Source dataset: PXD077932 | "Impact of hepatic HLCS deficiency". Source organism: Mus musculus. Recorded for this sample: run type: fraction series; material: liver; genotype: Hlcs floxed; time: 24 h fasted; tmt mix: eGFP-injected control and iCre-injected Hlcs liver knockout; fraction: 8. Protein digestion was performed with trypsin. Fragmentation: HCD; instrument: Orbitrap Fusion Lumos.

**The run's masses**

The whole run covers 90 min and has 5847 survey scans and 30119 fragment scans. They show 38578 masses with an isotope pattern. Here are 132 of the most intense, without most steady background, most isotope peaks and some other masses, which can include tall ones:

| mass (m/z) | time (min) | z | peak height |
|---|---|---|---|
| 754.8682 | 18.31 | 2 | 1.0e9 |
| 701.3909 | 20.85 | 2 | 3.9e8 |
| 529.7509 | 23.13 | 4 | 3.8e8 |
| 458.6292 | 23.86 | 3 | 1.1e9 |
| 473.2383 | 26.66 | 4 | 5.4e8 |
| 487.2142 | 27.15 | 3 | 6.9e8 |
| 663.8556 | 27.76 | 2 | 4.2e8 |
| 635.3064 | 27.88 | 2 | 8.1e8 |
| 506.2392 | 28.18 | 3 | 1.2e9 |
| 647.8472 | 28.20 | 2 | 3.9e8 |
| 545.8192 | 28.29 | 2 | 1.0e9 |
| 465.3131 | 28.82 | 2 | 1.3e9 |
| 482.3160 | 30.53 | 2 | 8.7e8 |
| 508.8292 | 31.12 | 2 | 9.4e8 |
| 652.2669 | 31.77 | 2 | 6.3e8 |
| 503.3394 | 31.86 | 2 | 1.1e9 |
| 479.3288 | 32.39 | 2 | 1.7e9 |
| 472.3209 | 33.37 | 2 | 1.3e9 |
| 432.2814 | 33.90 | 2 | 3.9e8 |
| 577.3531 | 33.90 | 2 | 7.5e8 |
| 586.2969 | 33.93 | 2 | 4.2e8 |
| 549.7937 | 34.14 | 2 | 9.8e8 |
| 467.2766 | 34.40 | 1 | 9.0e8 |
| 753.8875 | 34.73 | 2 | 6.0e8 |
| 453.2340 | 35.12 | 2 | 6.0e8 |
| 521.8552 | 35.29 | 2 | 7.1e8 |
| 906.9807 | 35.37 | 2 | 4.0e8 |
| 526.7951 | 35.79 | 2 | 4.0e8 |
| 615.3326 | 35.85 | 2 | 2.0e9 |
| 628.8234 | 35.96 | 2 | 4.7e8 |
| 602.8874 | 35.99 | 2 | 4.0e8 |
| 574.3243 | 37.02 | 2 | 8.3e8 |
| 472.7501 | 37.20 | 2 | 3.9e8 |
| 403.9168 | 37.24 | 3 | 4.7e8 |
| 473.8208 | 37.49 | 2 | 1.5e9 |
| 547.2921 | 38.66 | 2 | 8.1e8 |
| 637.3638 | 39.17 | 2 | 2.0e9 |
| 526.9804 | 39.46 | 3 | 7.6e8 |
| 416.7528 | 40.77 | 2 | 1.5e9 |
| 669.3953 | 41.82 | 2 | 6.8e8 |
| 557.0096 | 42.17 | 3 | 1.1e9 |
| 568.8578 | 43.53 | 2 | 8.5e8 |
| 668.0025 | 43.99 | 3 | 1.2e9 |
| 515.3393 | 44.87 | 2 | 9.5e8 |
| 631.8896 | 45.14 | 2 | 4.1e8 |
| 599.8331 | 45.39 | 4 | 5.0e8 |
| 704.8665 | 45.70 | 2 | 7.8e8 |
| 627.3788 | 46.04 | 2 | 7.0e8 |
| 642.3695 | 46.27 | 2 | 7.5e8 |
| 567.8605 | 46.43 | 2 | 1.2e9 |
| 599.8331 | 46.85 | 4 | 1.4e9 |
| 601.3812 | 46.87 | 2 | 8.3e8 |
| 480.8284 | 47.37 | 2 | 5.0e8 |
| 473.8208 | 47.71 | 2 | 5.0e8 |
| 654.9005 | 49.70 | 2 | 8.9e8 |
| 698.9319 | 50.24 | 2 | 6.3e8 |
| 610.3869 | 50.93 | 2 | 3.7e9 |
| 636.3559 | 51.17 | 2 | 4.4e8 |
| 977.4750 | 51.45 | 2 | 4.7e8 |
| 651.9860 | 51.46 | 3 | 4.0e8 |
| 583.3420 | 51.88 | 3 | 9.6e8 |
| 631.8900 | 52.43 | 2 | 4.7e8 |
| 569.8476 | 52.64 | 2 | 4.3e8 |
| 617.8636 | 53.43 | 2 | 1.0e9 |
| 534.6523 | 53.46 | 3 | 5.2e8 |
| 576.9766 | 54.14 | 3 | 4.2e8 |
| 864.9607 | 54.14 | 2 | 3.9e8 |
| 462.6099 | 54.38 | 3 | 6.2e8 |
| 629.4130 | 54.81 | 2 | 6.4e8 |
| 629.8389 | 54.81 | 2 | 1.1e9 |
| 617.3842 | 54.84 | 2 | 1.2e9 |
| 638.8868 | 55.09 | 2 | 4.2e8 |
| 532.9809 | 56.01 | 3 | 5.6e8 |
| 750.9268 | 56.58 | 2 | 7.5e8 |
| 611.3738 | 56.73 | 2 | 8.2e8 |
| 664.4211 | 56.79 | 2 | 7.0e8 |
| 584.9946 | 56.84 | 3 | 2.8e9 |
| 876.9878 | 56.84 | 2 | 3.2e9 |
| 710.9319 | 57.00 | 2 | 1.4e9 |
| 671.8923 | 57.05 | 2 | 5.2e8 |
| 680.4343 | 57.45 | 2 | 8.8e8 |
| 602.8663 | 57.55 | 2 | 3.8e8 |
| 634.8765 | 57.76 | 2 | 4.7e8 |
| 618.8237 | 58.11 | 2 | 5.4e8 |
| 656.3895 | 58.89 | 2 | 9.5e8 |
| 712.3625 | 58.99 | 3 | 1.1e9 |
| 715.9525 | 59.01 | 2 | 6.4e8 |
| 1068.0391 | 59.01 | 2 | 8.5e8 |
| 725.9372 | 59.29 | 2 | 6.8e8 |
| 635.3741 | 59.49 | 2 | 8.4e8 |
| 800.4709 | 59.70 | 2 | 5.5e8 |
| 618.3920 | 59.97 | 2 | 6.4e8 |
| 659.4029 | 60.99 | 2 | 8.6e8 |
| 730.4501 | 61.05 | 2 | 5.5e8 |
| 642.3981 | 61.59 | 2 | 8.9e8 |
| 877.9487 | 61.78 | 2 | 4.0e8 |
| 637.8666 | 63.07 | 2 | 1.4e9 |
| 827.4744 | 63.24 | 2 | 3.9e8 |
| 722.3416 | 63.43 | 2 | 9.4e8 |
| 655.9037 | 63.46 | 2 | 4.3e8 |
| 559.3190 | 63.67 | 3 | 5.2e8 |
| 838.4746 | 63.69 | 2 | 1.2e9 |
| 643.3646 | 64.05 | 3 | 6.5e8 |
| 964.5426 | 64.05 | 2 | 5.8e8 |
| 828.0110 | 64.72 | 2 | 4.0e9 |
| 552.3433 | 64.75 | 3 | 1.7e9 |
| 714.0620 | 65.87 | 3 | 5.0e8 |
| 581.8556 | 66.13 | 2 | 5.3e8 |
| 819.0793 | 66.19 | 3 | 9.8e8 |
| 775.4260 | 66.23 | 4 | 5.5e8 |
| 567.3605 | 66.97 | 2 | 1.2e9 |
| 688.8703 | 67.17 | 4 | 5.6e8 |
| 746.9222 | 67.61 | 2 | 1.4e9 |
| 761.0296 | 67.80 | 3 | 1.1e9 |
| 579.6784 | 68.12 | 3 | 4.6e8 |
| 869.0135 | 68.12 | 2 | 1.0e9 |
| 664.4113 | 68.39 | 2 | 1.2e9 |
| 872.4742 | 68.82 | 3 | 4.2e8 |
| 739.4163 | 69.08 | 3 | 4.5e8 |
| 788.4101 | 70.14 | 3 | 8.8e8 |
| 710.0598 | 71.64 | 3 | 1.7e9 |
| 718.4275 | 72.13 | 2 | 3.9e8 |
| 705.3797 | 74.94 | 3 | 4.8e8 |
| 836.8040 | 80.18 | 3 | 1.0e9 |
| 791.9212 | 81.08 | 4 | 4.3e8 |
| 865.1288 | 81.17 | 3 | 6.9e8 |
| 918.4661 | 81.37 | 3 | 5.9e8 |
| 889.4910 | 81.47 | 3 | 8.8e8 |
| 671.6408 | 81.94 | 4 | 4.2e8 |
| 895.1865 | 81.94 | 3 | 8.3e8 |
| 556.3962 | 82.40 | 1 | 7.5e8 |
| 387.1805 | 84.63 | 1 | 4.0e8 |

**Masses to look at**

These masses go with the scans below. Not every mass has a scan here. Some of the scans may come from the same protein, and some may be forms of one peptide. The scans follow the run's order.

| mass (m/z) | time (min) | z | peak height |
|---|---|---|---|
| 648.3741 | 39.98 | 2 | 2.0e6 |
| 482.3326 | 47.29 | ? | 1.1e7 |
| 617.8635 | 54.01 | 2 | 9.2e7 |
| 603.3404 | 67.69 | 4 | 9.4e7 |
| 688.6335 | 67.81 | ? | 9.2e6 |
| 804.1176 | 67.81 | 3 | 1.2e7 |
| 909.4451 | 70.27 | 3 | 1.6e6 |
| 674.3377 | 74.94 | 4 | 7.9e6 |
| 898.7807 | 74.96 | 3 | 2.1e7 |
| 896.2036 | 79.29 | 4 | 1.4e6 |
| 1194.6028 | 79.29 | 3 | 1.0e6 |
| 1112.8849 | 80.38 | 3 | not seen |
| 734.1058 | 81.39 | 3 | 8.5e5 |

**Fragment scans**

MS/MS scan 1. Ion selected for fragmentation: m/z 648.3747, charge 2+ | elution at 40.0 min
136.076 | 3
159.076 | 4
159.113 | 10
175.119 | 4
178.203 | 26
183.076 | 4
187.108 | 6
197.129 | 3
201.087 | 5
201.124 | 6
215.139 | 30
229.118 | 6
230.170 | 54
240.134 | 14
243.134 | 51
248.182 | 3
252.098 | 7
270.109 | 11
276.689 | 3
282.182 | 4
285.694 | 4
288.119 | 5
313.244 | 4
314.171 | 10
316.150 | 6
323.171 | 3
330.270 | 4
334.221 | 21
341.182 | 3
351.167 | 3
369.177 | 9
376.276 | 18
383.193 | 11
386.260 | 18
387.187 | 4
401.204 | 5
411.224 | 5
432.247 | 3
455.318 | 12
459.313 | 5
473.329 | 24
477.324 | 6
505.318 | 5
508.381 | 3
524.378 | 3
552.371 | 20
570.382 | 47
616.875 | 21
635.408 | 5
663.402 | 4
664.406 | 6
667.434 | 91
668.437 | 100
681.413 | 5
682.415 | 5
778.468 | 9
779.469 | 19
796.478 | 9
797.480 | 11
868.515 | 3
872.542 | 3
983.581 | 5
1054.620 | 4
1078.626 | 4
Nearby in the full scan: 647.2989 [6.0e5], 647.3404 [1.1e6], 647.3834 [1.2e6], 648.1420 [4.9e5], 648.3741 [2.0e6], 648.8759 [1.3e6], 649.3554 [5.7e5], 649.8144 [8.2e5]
Match: IEASVEPPK[+229.1629]P [0.99]
Interpreted peaks: {"215.14": "a2", "230.17": "tag ion", "243.13": "b2", "270.11": "internal EAS-H2O", "288.12": "internal EAS", "314.17": "b3", "316.15": "internal SVE", "383.19": "b4-H2O", "387.19": "internal EASV", "401.20": "b4", "455.32": "y2-H2O", "473.33": "y2", "552.37": "y3-H2O", "570.38": "y3", "667.43": "y4", "681.41": "internal EPPK[+229.1629]", "778.47": "y5-H2O", "796.48": "y5"}

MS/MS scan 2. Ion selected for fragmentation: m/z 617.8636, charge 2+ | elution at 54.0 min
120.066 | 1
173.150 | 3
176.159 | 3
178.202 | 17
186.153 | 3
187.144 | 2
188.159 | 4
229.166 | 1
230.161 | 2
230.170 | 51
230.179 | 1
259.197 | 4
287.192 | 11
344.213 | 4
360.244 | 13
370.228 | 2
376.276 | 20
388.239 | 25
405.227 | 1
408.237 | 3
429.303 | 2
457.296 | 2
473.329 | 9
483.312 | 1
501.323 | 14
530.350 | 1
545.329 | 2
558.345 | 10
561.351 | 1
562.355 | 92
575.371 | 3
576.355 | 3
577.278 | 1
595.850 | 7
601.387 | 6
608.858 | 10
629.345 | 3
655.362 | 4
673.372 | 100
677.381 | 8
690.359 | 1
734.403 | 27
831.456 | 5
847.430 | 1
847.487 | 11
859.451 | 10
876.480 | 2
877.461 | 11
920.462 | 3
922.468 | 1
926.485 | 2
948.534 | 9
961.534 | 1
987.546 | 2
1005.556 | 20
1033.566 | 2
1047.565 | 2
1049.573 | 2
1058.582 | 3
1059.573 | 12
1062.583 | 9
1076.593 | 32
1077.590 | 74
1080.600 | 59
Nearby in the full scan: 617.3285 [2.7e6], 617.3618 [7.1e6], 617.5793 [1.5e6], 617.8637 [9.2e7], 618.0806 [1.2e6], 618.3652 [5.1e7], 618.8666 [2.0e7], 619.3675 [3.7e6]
Match: [+229.1629]-GTIGDWK[+229.1629] [0.99]
Interpreted peaks: {"230.17": "tag ion", "259.20": "a1", "287.19": "b1", "360.24": "a2", "370.23": "b2-H2O", "376.28": "y1", "388.24": "b2", "473.33": "a3", "483.31": "b3-H2O", "501.32": "b3", "530.35": "a4", "545.33": "y2-NH3", "558.35": "b4", "562.36": "y2", "608.86": "p-H2O++", "655.36": "b5-H2O", "673.37": "b5", "677.38": "y3", "734.40": "y4", "831.46": "a6", "847.49": "y5", "859.45": "b6", "948.53": "y6"}

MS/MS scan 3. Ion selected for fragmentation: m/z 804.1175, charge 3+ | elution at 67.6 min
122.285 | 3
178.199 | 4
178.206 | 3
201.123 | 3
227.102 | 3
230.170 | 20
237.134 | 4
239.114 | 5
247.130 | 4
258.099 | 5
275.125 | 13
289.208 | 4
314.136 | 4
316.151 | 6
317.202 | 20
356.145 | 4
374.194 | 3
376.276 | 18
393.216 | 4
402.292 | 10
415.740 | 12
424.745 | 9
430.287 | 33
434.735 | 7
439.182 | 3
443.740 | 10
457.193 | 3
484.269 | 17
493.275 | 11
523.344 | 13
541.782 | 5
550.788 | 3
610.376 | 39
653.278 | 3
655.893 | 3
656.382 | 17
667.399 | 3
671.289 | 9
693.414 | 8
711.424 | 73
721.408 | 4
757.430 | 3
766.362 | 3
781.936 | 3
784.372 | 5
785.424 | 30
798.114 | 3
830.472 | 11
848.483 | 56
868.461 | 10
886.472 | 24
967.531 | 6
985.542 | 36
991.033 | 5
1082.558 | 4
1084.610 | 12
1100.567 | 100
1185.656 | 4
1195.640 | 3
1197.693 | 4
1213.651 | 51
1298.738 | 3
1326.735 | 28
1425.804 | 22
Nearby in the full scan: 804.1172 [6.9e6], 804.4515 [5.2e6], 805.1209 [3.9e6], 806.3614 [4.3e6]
Match: [+229.1629]-SLPEETVDLIVHHTSFK[+229.1629] [0.99]
Interpreted peaks: {"201.12": "internal TV", "227.10": "internal PE", "230.17": "tag ion", "237.13": "internal VH", "239.11": "internal HT", "247.13": "internal HH-CO", "275.13": "internal HH", "289.21": "a1", "316.15": "internal TVD", "317.20": "b1", "356.15": "internal PEE", "374.19": "internal VHH", "376.28": "y1", "402.29": "a2", "415.74": "y5-H2O++", "424.75": "y5++", "430.29": "b2", "457.19": "internal PEET", "484.27": "y6-H2O++", "493.28": "y6++", "523.34": "y2", "610.38": "y3", "655.89": "y9++", "656.38": "b4", "671.29": "internal PEETVD", "693.41": "y4-H2O", "711.42": "y4", "757.43": "a5", "781.94": "b12++", "785.42": "b5", "798.11": "p-H2O+++", "830.47": "y5-H2O", "848.48": "y5", "868.46": "b6-H2O", "886.47": "b6", "967.53": "b7-H2O", "985.54": "b7", "991.03": "y15++", "1082.56": "b8-H2O", "1084.61": "y7", "1100.57": "b8", "1185.66": "a9", "1195.64": "b9-H2O", "1197.69": "y8", "1213.65": "b9", "1298.74": "a10", "1326.74": "b10", "1425.80": "b11"}

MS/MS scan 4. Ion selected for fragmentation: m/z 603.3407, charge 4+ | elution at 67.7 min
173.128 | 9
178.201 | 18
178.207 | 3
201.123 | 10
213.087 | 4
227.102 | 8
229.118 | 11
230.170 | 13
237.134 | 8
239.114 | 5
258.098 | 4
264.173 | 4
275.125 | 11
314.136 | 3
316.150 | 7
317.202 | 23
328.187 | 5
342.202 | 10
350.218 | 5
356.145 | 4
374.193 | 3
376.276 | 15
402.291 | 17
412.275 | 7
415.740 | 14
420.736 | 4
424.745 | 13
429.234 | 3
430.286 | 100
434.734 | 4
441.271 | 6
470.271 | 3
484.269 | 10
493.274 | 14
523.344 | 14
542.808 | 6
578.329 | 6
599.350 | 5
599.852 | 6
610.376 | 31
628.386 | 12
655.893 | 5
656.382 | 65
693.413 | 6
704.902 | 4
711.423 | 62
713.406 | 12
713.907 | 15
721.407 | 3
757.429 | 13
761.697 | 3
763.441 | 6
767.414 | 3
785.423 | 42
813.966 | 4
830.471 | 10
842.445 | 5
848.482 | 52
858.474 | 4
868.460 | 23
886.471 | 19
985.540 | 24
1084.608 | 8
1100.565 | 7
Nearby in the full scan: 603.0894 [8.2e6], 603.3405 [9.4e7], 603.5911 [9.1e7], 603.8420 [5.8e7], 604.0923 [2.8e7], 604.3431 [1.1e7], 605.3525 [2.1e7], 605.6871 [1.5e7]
Same neutral mass as scan 3, at another charge and at about the same time. The peaks in common include scan 3's y2, y3, y4, y5, y5++, y6++, y7 and y9++.
Match: [+229.1629]-SLPEETVDLIVHHTSFK[+229.1629] [0.99]
Interpreted peaks: {"173.13": "internal TV-CO", "201.12": "internal TV", "227.10": "internal PE", "229.12": "internal DL", "230.17": "tag ion", "237.13": "internal VH", "239.11": "internal HT", "275.13": "internal HH", "316.15": "internal TVD", "317.20": "b1", "328.19": "internal VDL", "342.20": "internal DLI", "350.22": "internal IVH", "356.15": "internal PEE", "374.19": "internal VHH", "376.28": "y1", "402.29": "a2", "412.28": "b2-H2O", "415.74": "y5-H2O++", "424.75": "y5++", "429.23": "internal TVDL", "430.29": "b2", "441.27": "internal VDLI", "484.27": "y6-H2O++", "493.27": "y6++", "523.34": "y2", "542.81": "y7++", "599.35": "y8++", "599.85": "y8++ 13C", "610.38": "y3", "628.39": "a4", "655.89": "y9++", "656.38": "b4", "693.41": "y4-H2O", "711.42": "y4", "713.41": "y10++", "713.91": "y10++ 13C", "757.43": "a5", "767.41": "b5-H2O", "785.42": "b5", "830.47": "y5-H2O", "848.48": "y5", "858.47": "a6", "868.46": "b6-H2O", "886.47": "b6", "985.54": "b7", "1084.61": "y7", "1100.57": "b8"}

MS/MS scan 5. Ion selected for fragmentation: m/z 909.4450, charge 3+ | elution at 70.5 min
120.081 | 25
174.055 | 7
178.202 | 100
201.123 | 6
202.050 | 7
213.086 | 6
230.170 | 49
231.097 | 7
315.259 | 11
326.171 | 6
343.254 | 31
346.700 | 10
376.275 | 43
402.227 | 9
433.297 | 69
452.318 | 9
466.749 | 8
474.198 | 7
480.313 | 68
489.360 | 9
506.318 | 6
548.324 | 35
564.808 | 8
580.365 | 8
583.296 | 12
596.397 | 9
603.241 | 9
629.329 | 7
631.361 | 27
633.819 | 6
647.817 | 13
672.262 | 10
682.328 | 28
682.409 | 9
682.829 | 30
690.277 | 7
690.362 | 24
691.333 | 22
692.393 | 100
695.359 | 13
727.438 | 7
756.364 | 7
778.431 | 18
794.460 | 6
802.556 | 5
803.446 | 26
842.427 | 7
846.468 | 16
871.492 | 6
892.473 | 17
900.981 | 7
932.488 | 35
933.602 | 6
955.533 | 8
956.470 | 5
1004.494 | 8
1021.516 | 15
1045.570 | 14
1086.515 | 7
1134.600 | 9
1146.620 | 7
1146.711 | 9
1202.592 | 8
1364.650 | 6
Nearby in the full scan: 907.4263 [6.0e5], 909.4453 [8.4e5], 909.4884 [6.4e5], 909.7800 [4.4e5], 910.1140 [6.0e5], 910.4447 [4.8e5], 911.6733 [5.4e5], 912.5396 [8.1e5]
Match: [+229.1629]-LHPDPGTW[+31.9898]ESFLENFM[+15.9949]DGK[+229.1629] [0.85]
Interpreted peaks: {"120.08": "imm(F)", "213.09": "internal PD", "230.17": "tag ion", "315.26": "a1", "343.25": "b1", "346.70": "b4++", "376.28": "y1", "433.30": "y2", "452.32": "a2", "474.20": "internal PGTW[+31.9898]", "480.31": "b2", "548.32": "y3", "583.30": "b8++", "603.24": "internal PGTW[+31.9898]E", "631.36": "y4-CH4SO", "647.82": "b9++", "682.33": "b10-H2O++", "682.83": "b10-H2O++ 13C", "690.28": "internal PGTW[+31.9898]ES", "691.33": "b10++", "692.39": "b4", "695.36": "y4", "778.43": "y5-CH4SO", "842.43": "y5", "846.47": "b6", "892.47": "y6-CH4SO", "956.47": "y6", "1021.52": "y7-CH4SO", "1134.60": "y8-CH4SO"}

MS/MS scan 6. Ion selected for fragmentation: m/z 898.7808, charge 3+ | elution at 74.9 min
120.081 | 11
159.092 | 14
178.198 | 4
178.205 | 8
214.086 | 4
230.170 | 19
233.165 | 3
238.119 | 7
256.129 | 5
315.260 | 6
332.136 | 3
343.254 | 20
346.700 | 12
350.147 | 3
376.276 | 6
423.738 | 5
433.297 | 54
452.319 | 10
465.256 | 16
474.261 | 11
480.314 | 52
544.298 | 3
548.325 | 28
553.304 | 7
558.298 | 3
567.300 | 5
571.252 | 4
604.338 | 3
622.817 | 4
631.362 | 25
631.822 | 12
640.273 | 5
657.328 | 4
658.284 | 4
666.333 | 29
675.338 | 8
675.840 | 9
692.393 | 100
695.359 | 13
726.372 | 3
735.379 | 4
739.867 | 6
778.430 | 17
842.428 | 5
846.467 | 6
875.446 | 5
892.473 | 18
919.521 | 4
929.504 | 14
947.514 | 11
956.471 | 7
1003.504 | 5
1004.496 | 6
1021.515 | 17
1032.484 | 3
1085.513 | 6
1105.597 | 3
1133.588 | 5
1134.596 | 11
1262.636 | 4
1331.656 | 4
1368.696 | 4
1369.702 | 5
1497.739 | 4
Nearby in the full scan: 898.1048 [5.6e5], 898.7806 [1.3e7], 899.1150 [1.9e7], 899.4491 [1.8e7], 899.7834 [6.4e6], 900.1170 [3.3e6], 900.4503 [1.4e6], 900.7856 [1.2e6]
Relative to scan 5, the neutral mass is about 31.99 Da lighter. The peaks in common include scan 5's b4++, b6, y1, y2, y3, y4, y5 and y6. Shifted by that mass, divided by the ion's charge: scan 5's b8++ to 567.30, b9++ to 631.82, b10++ to 675.34.
Match: [+229.1629]-LHPDPGTWESFLENFM[+15.9949]DGK[+229.1629] [0.99]
Interpreted peaks: {"120.08": "imm(F)", "159.09": "imm(W)", "230.17": "tag ion", "238.12": "internal PGT-H2O", "256.13": "internal PGT", "315.26": "a1", "343.25": "b1", "346.70": "b4++", "350.15": "internal HPD", "376.28": "y1", "423.74": "b6++", "433.30": "y2", "452.32": "a2", "465.26": "b7-H2O++", "474.26": "b7++", "480.31": "b2", "548.33": "y3", "558.30": "b8-H2O++", "567.30": "b8++", "571.25": "internal PGTWE", "622.82": "b9-H2O++", "631.36": "y4-CH4SO", "631.82": "b9++", "658.28": "internal PGTWES", "666.33": "b10-H2O++", "675.34": "b10++", "675.84": "b10++ 13C", "692.39": "b4", "695.36": "y4", "739.87": "b11-H2O++", "778.43": "y5-CH4SO", "842.43": "y5", "846.47": "b6", "892.47": "y6-CH4SO", "919.52": "a7", "929.50": "b7-H2O", "947.51": "b7", "956.47": "y6", "1021.52": "y7-CH4SO", "1085.51": "y7", "1105.60": "a8", "1133.59": "b8", "1134.60": "y8-CH4SO", "1262.64": "b9", "1331.66": "b10-H2O", "1368.70": "y10-CH4SO", "1369.70": "y10-CH4SO 13C", "1497.74": "y11-CH4SO"}

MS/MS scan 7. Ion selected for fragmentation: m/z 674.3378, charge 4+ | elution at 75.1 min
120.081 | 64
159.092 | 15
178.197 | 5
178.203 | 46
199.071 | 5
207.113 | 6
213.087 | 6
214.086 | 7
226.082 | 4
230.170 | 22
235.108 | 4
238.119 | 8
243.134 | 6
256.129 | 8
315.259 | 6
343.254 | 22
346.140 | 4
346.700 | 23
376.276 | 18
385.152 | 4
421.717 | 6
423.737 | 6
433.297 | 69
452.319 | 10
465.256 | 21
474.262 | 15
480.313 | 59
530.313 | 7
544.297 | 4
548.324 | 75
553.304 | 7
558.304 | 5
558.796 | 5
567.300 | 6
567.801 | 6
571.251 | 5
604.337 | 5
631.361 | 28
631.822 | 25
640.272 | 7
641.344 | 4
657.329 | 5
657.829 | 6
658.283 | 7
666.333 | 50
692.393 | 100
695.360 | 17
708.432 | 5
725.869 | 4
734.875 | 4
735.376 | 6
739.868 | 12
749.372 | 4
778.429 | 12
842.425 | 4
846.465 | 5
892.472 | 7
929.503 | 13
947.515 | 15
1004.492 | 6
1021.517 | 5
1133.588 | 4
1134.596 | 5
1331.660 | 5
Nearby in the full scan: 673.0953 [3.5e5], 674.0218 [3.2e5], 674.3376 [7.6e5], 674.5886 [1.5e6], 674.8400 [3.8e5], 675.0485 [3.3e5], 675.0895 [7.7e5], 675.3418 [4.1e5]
The same neutral mass as scan 6, in a different charge state and at about the same time. Shared peaks include scan 6's b8, b8++, b9++, y1, y2, y3, y4 and y5.
Match: [+229.1629]-LHPDPGTWESFLENFM[+15.9949]DGK[+229.1629] [0.99]
Interpreted peaks: {"120.08": "imm(F)", "159.09": "imm(W)", "207.11": "internal SF-CO", "213.09": "internal PD", "230.17": "tag ion", "235.11": "internal SF", "238.12": "internal PGT-H2O", "243.13": "internal LE", "256.13": "internal PGT", "315.26": "a1", "343.25": "b1", "346.70": "b4++", "376.28": "y1", "421.72": "y5++", "423.74": "b6++", "433.30": "y2", "452.32": "a2", "465.26": "b7-H2O++", "474.26": "b7++", "480.31": "b2", "530.31": "y3-H2O", "548.32": "y3", "567.30": "b8++", "567.80": "b8++ 13C", "571.25": "internal PGTWE", "631.36": "y4-CH4SO", "631.82": "b9++", "658.28": "internal PGTWES", "666.33": "b10-H2O++", "692.39": "b4", "695.36": "y4", "739.87": "b11-H2O++", "778.43": "y5-CH4SO", "842.43": "y5", "846.47": "b6", "892.47": "y6-CH4SO", "929.50": "b7-H2O", "947.52": "b7", "1021.52": "y7-CH4SO", "1133.59": "b8", "1134.60": "y8-CH4SO", "1331.66": "b10-H2O"}

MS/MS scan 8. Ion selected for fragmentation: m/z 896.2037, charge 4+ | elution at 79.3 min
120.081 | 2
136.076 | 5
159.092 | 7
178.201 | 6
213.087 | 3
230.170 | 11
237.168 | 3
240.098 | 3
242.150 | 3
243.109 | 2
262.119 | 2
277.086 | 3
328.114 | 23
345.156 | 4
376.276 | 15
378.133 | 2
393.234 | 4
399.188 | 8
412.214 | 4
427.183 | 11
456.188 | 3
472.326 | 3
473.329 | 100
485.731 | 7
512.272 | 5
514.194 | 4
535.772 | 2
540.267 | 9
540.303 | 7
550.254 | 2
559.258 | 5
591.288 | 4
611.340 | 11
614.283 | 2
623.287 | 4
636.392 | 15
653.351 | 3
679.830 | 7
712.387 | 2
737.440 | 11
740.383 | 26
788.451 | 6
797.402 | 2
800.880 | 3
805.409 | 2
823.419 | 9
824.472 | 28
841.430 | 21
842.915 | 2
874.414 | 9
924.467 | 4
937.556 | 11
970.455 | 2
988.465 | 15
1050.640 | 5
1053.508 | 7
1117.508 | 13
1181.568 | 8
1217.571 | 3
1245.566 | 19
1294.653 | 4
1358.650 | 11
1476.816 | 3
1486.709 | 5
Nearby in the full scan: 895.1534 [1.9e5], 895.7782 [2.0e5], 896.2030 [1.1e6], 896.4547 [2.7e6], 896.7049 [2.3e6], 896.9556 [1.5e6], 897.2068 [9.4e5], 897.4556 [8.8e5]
Match: [+229.1629]-YFAETM[+15.9949]EQLQNFTAWPDDVLISTYPK[+229.1629] [0.99]
Interpreted peaks: {"120.08": "imm(F)", "136.08": "imm(Y)", "159.09": "imm(W)", "213.09": "internal PD", "230.17": "tag ion", "237.17": "y2++", "242.15": "internal QL", "243.11": "internal QN", "262.12": "internal NF", "277.09": "internal M[+15.9949]E", "328.11": "internal PDD", "376.28": "y1", "378.13": "internal ETM[+15.9949]", "393.23": "b1", "427.18": "internal PDDV", "473.33": "y2", "514.19": "internal WPDD", "540.27": "internal PDDVL", "540.30": "b2", "611.34": "b3", "636.39": "y3", "653.35": "internal PDDVLI", "712.39": "a4", "737.44": "y4", "740.38": "b4", "823.42": "b5-H2O", "824.47": "y5", "841.43": "b5", "924.47": "b6-CH4SO", "937.56": "y6", "970.46": "b6-H2O", "988.47": "b6", "1050.64": "y7", "1053.51": "b7-CH4SO", "1117.51": "b7", "1181.57": "b8-CH4SO", "1217.57": "a8", "1245.57": "b8", "1294.65": "b9-CH4SO", "1358.65": "b9", "1476.82": "y11", "1486.71": "b10"}

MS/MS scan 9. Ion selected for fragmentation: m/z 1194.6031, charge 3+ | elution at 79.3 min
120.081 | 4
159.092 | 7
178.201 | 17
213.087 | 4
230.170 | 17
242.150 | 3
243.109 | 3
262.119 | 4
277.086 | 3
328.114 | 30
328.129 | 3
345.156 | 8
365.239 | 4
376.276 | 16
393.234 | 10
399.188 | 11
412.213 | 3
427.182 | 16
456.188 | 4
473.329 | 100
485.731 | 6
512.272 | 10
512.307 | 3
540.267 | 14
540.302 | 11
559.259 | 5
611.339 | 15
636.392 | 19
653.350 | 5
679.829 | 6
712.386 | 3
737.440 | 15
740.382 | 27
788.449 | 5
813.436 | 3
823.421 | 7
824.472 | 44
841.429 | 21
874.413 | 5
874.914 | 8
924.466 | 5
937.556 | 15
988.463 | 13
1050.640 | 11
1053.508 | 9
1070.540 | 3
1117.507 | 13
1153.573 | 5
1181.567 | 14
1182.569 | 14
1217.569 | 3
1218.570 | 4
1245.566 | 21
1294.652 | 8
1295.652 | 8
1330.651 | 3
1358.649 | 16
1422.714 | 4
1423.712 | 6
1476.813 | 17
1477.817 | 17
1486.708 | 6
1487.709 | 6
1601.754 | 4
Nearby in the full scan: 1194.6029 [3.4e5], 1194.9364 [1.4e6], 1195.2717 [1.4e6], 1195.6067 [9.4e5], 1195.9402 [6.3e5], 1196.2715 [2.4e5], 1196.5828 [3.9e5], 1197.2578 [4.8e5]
Same neutral mass as scan 8, at another charge and at about the same time. Recurring here: that scan's y1, y2, y3, y4, y5, y6, y7 and y11.
Match: [+229.1629]-YFAETM[+15.9949]EQLQNFTAWPDDVLISTYPK[+229.1629] [0.99]
Interpreted peaks: {"120.08": "imm(F)", "159.09": "imm(W)", "213.09": "internal PD", "230.17": "tag ion", "242.15": "internal QL", "243.11": "internal QN", "262.12": "internal NF", "277.09": "internal M[+15.9949]E", "328.11": "internal PDD", "365.24": "a1", "376.28": "y1", "393.23": "b1", "427.18": "internal PDDV", "473.33": "y2", "512.31": "a2", "540.27": "internal PDDVL", "540.30": "b2", "611.34": "b3", "636.39": "y3", "653.35": "internal PDDVLI", "712.39": "a4", "737.44": "y4", "740.38": "b4", "813.44": "a5", "823.42": "b5-H2O", "824.47": "y5", "841.43": "b5", "924.47": "b6-CH4SO", "937.56": "y6", "988.46": "b6", "1050.64": "y7", "1053.51": "b7-CH4SO", "1117.51": "b7", "1181.57": "b8-CH4SO", "1182.57": "b8-CH4SO 13C", "1217.57": "a8", "1218.57": "a8 13C", "1245.57": "b8", "1294.65": "b9-CH4SO", "1295.65": "b9-CH4SO 13C", "1330.65": "a9", "1358.65": "b9", "1422.71": "b10-CH4SO", "1423.71": "b10-CH4SO 13C", "1476.81": "y11", "1477.82": "y11 13C", "1486.71": "b10", "1487.71": "b10 13C"}

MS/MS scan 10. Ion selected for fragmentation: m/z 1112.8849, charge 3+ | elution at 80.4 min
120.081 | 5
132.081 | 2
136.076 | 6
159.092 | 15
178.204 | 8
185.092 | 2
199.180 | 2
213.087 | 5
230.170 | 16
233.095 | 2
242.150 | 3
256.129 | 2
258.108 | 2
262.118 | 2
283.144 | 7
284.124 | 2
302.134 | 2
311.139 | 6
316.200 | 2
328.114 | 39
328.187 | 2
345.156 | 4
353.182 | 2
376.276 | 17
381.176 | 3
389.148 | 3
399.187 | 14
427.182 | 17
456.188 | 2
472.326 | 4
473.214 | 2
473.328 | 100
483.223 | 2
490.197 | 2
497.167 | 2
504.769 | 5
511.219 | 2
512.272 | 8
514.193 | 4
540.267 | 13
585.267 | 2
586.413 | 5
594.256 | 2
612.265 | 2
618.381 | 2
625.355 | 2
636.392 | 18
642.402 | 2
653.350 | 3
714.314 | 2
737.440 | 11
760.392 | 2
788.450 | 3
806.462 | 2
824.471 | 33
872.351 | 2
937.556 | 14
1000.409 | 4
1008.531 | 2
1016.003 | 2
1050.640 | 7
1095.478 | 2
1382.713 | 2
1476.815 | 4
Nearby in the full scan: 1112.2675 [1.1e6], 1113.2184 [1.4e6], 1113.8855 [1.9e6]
Against scan 8, this peptide measures about 245.15 Da lighter. Recurring here: that scan's y1, y2, y3, y4, y5, y6, y7 and y11. Moved by the same mass: scan 8's b7 to 872.35, b8 to 1000.41.
Match: YFAETMEQLQNFTAWPDDVLISTYPK[+229.1629] [0.99]
Interpreted peaks: {"120.08": "imm(F)", "136.08": "imm(Y)", "159.09": "imm(W)", "185.09": "internal PD-CO", "213.09": "internal PD", "230.17": "tag ion", "233.10": "internal TM", "242.15": "internal QL", "258.11": "internal EQ", "262.12": "internal NF", "283.14": "a2", "284.12": "internal AET-H2O", "302.13": "internal AET", "311.14": "b2", "328.11": "internal PDD", "328.19": "internal DVL", "376.28": "y1", "389.15": "internal MEQ", "427.18": "internal PDDV", "473.33": "y2", "483.22": "a4", "490.20": "internal TMEQ", "511.22": "b4", "514.19": "internal WPDD", "540.27": "internal PDDVL", "594.26": "b5-H2O", "612.27": "b5", "618.38": "y3-H2O", "636.39": "y3", "653.35": "internal PDDVLI", "737.44": "y4", "806.46": "y5-H2O", "824.47": "y5", "872.35": "b7", "937.56": "y6", "1000.41": "b8", "1050.64": "y7", "1095.48": "b9-H2O", "1476.82": "y11"}

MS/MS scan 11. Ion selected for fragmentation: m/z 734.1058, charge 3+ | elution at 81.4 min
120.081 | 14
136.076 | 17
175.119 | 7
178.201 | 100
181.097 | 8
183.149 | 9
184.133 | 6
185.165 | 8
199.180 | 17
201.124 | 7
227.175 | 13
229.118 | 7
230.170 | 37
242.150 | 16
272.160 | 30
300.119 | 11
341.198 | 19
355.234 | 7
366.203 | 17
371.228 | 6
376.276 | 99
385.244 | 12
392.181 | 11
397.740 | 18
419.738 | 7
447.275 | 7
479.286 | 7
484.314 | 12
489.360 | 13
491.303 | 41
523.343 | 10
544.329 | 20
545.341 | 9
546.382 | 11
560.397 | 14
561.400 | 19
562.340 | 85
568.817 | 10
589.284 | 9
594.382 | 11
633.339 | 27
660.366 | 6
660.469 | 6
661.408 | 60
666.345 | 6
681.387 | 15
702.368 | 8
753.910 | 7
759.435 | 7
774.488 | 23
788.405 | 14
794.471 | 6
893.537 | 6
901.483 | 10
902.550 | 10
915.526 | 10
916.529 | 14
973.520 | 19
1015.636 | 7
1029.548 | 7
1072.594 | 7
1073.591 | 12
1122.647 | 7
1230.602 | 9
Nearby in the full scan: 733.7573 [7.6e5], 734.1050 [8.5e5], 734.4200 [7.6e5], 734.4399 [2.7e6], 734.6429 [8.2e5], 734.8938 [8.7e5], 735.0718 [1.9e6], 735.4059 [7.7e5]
Match: TGIIVTTSEAVLLQLVADK[+229.1629] [0.99]
Interpreted peaks: {"230.17": "tag ion", "272.16": "b3", "355.23": "internal LLQ", "376.28": "y1", "385.24": "b4", "484.31": "b5", "491.30": "y2", "544.33": "y3-H2O", "562.34": "y3", "661.41": "y4", "774.49": "y5", "902.55": "y6", "973.52": "b10", "1015.64": "y7", "1072.59": "b11"}

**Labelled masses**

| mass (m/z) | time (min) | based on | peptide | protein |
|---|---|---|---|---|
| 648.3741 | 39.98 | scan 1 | IEASVEPPK[+229.1629]P | Ogfr |
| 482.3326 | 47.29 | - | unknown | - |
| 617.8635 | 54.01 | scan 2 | [+229.1629]-GTIGDWK[+229.1629] | Sult1a1 (or a close relative) |
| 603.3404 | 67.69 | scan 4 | [+229.1629]-SLPEETVDLIVHHTSFK[+229.1629] | Sult1a1 |
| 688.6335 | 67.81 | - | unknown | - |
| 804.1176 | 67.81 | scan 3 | [+229.1629]-SLPEETVDLIVHHTSFK[+229.1629] | Sult1a1 |
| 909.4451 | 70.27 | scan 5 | [+229.1629]-LHPDPGTW[+31.9898]ESFLENFM[+15.9949]DGK[+229.1629] | Sult1a1 |
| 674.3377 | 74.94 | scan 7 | [+229.1629]-LHPDPGTWESFLENFM[+15.9949]DGK[+229.1629] | Sult1a1 |
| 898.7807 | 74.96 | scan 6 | [+229.1629]-LHPDPGTWESFLENFM[+15.9949]DGK[+229.1629] | Sult1a1 |
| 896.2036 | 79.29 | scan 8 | [+229.1629]-YFAETM[+15.9949]EQLQNFTAWPDDVLISTYPK[+229.1629] | Sult1a1 |
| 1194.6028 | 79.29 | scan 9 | [+229.1629]-YFAETM[+15.9949]EQLQNFTAWPDDVLISTYPK[+229.1629] | Sult1a1 |
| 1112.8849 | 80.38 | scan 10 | YFAETMEQLQNFTAWPDDVLISTYPK[+229.1629] | Sult1a1 |
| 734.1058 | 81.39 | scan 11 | TGIIVTTSEAVLLQLVADK[+229.1629] | Isoc1 |

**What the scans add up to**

- Scans 2, 3, 4, 5, 6, 7, 8, 9 and 10: 4 peptides of Sulfotransferase 1A1 (Sult1a1, P52840). These scans cover residues 19-44, 144-162, 210-226 and 255-261 of its 291 residues. 1 of the peptides could also come from a close relative.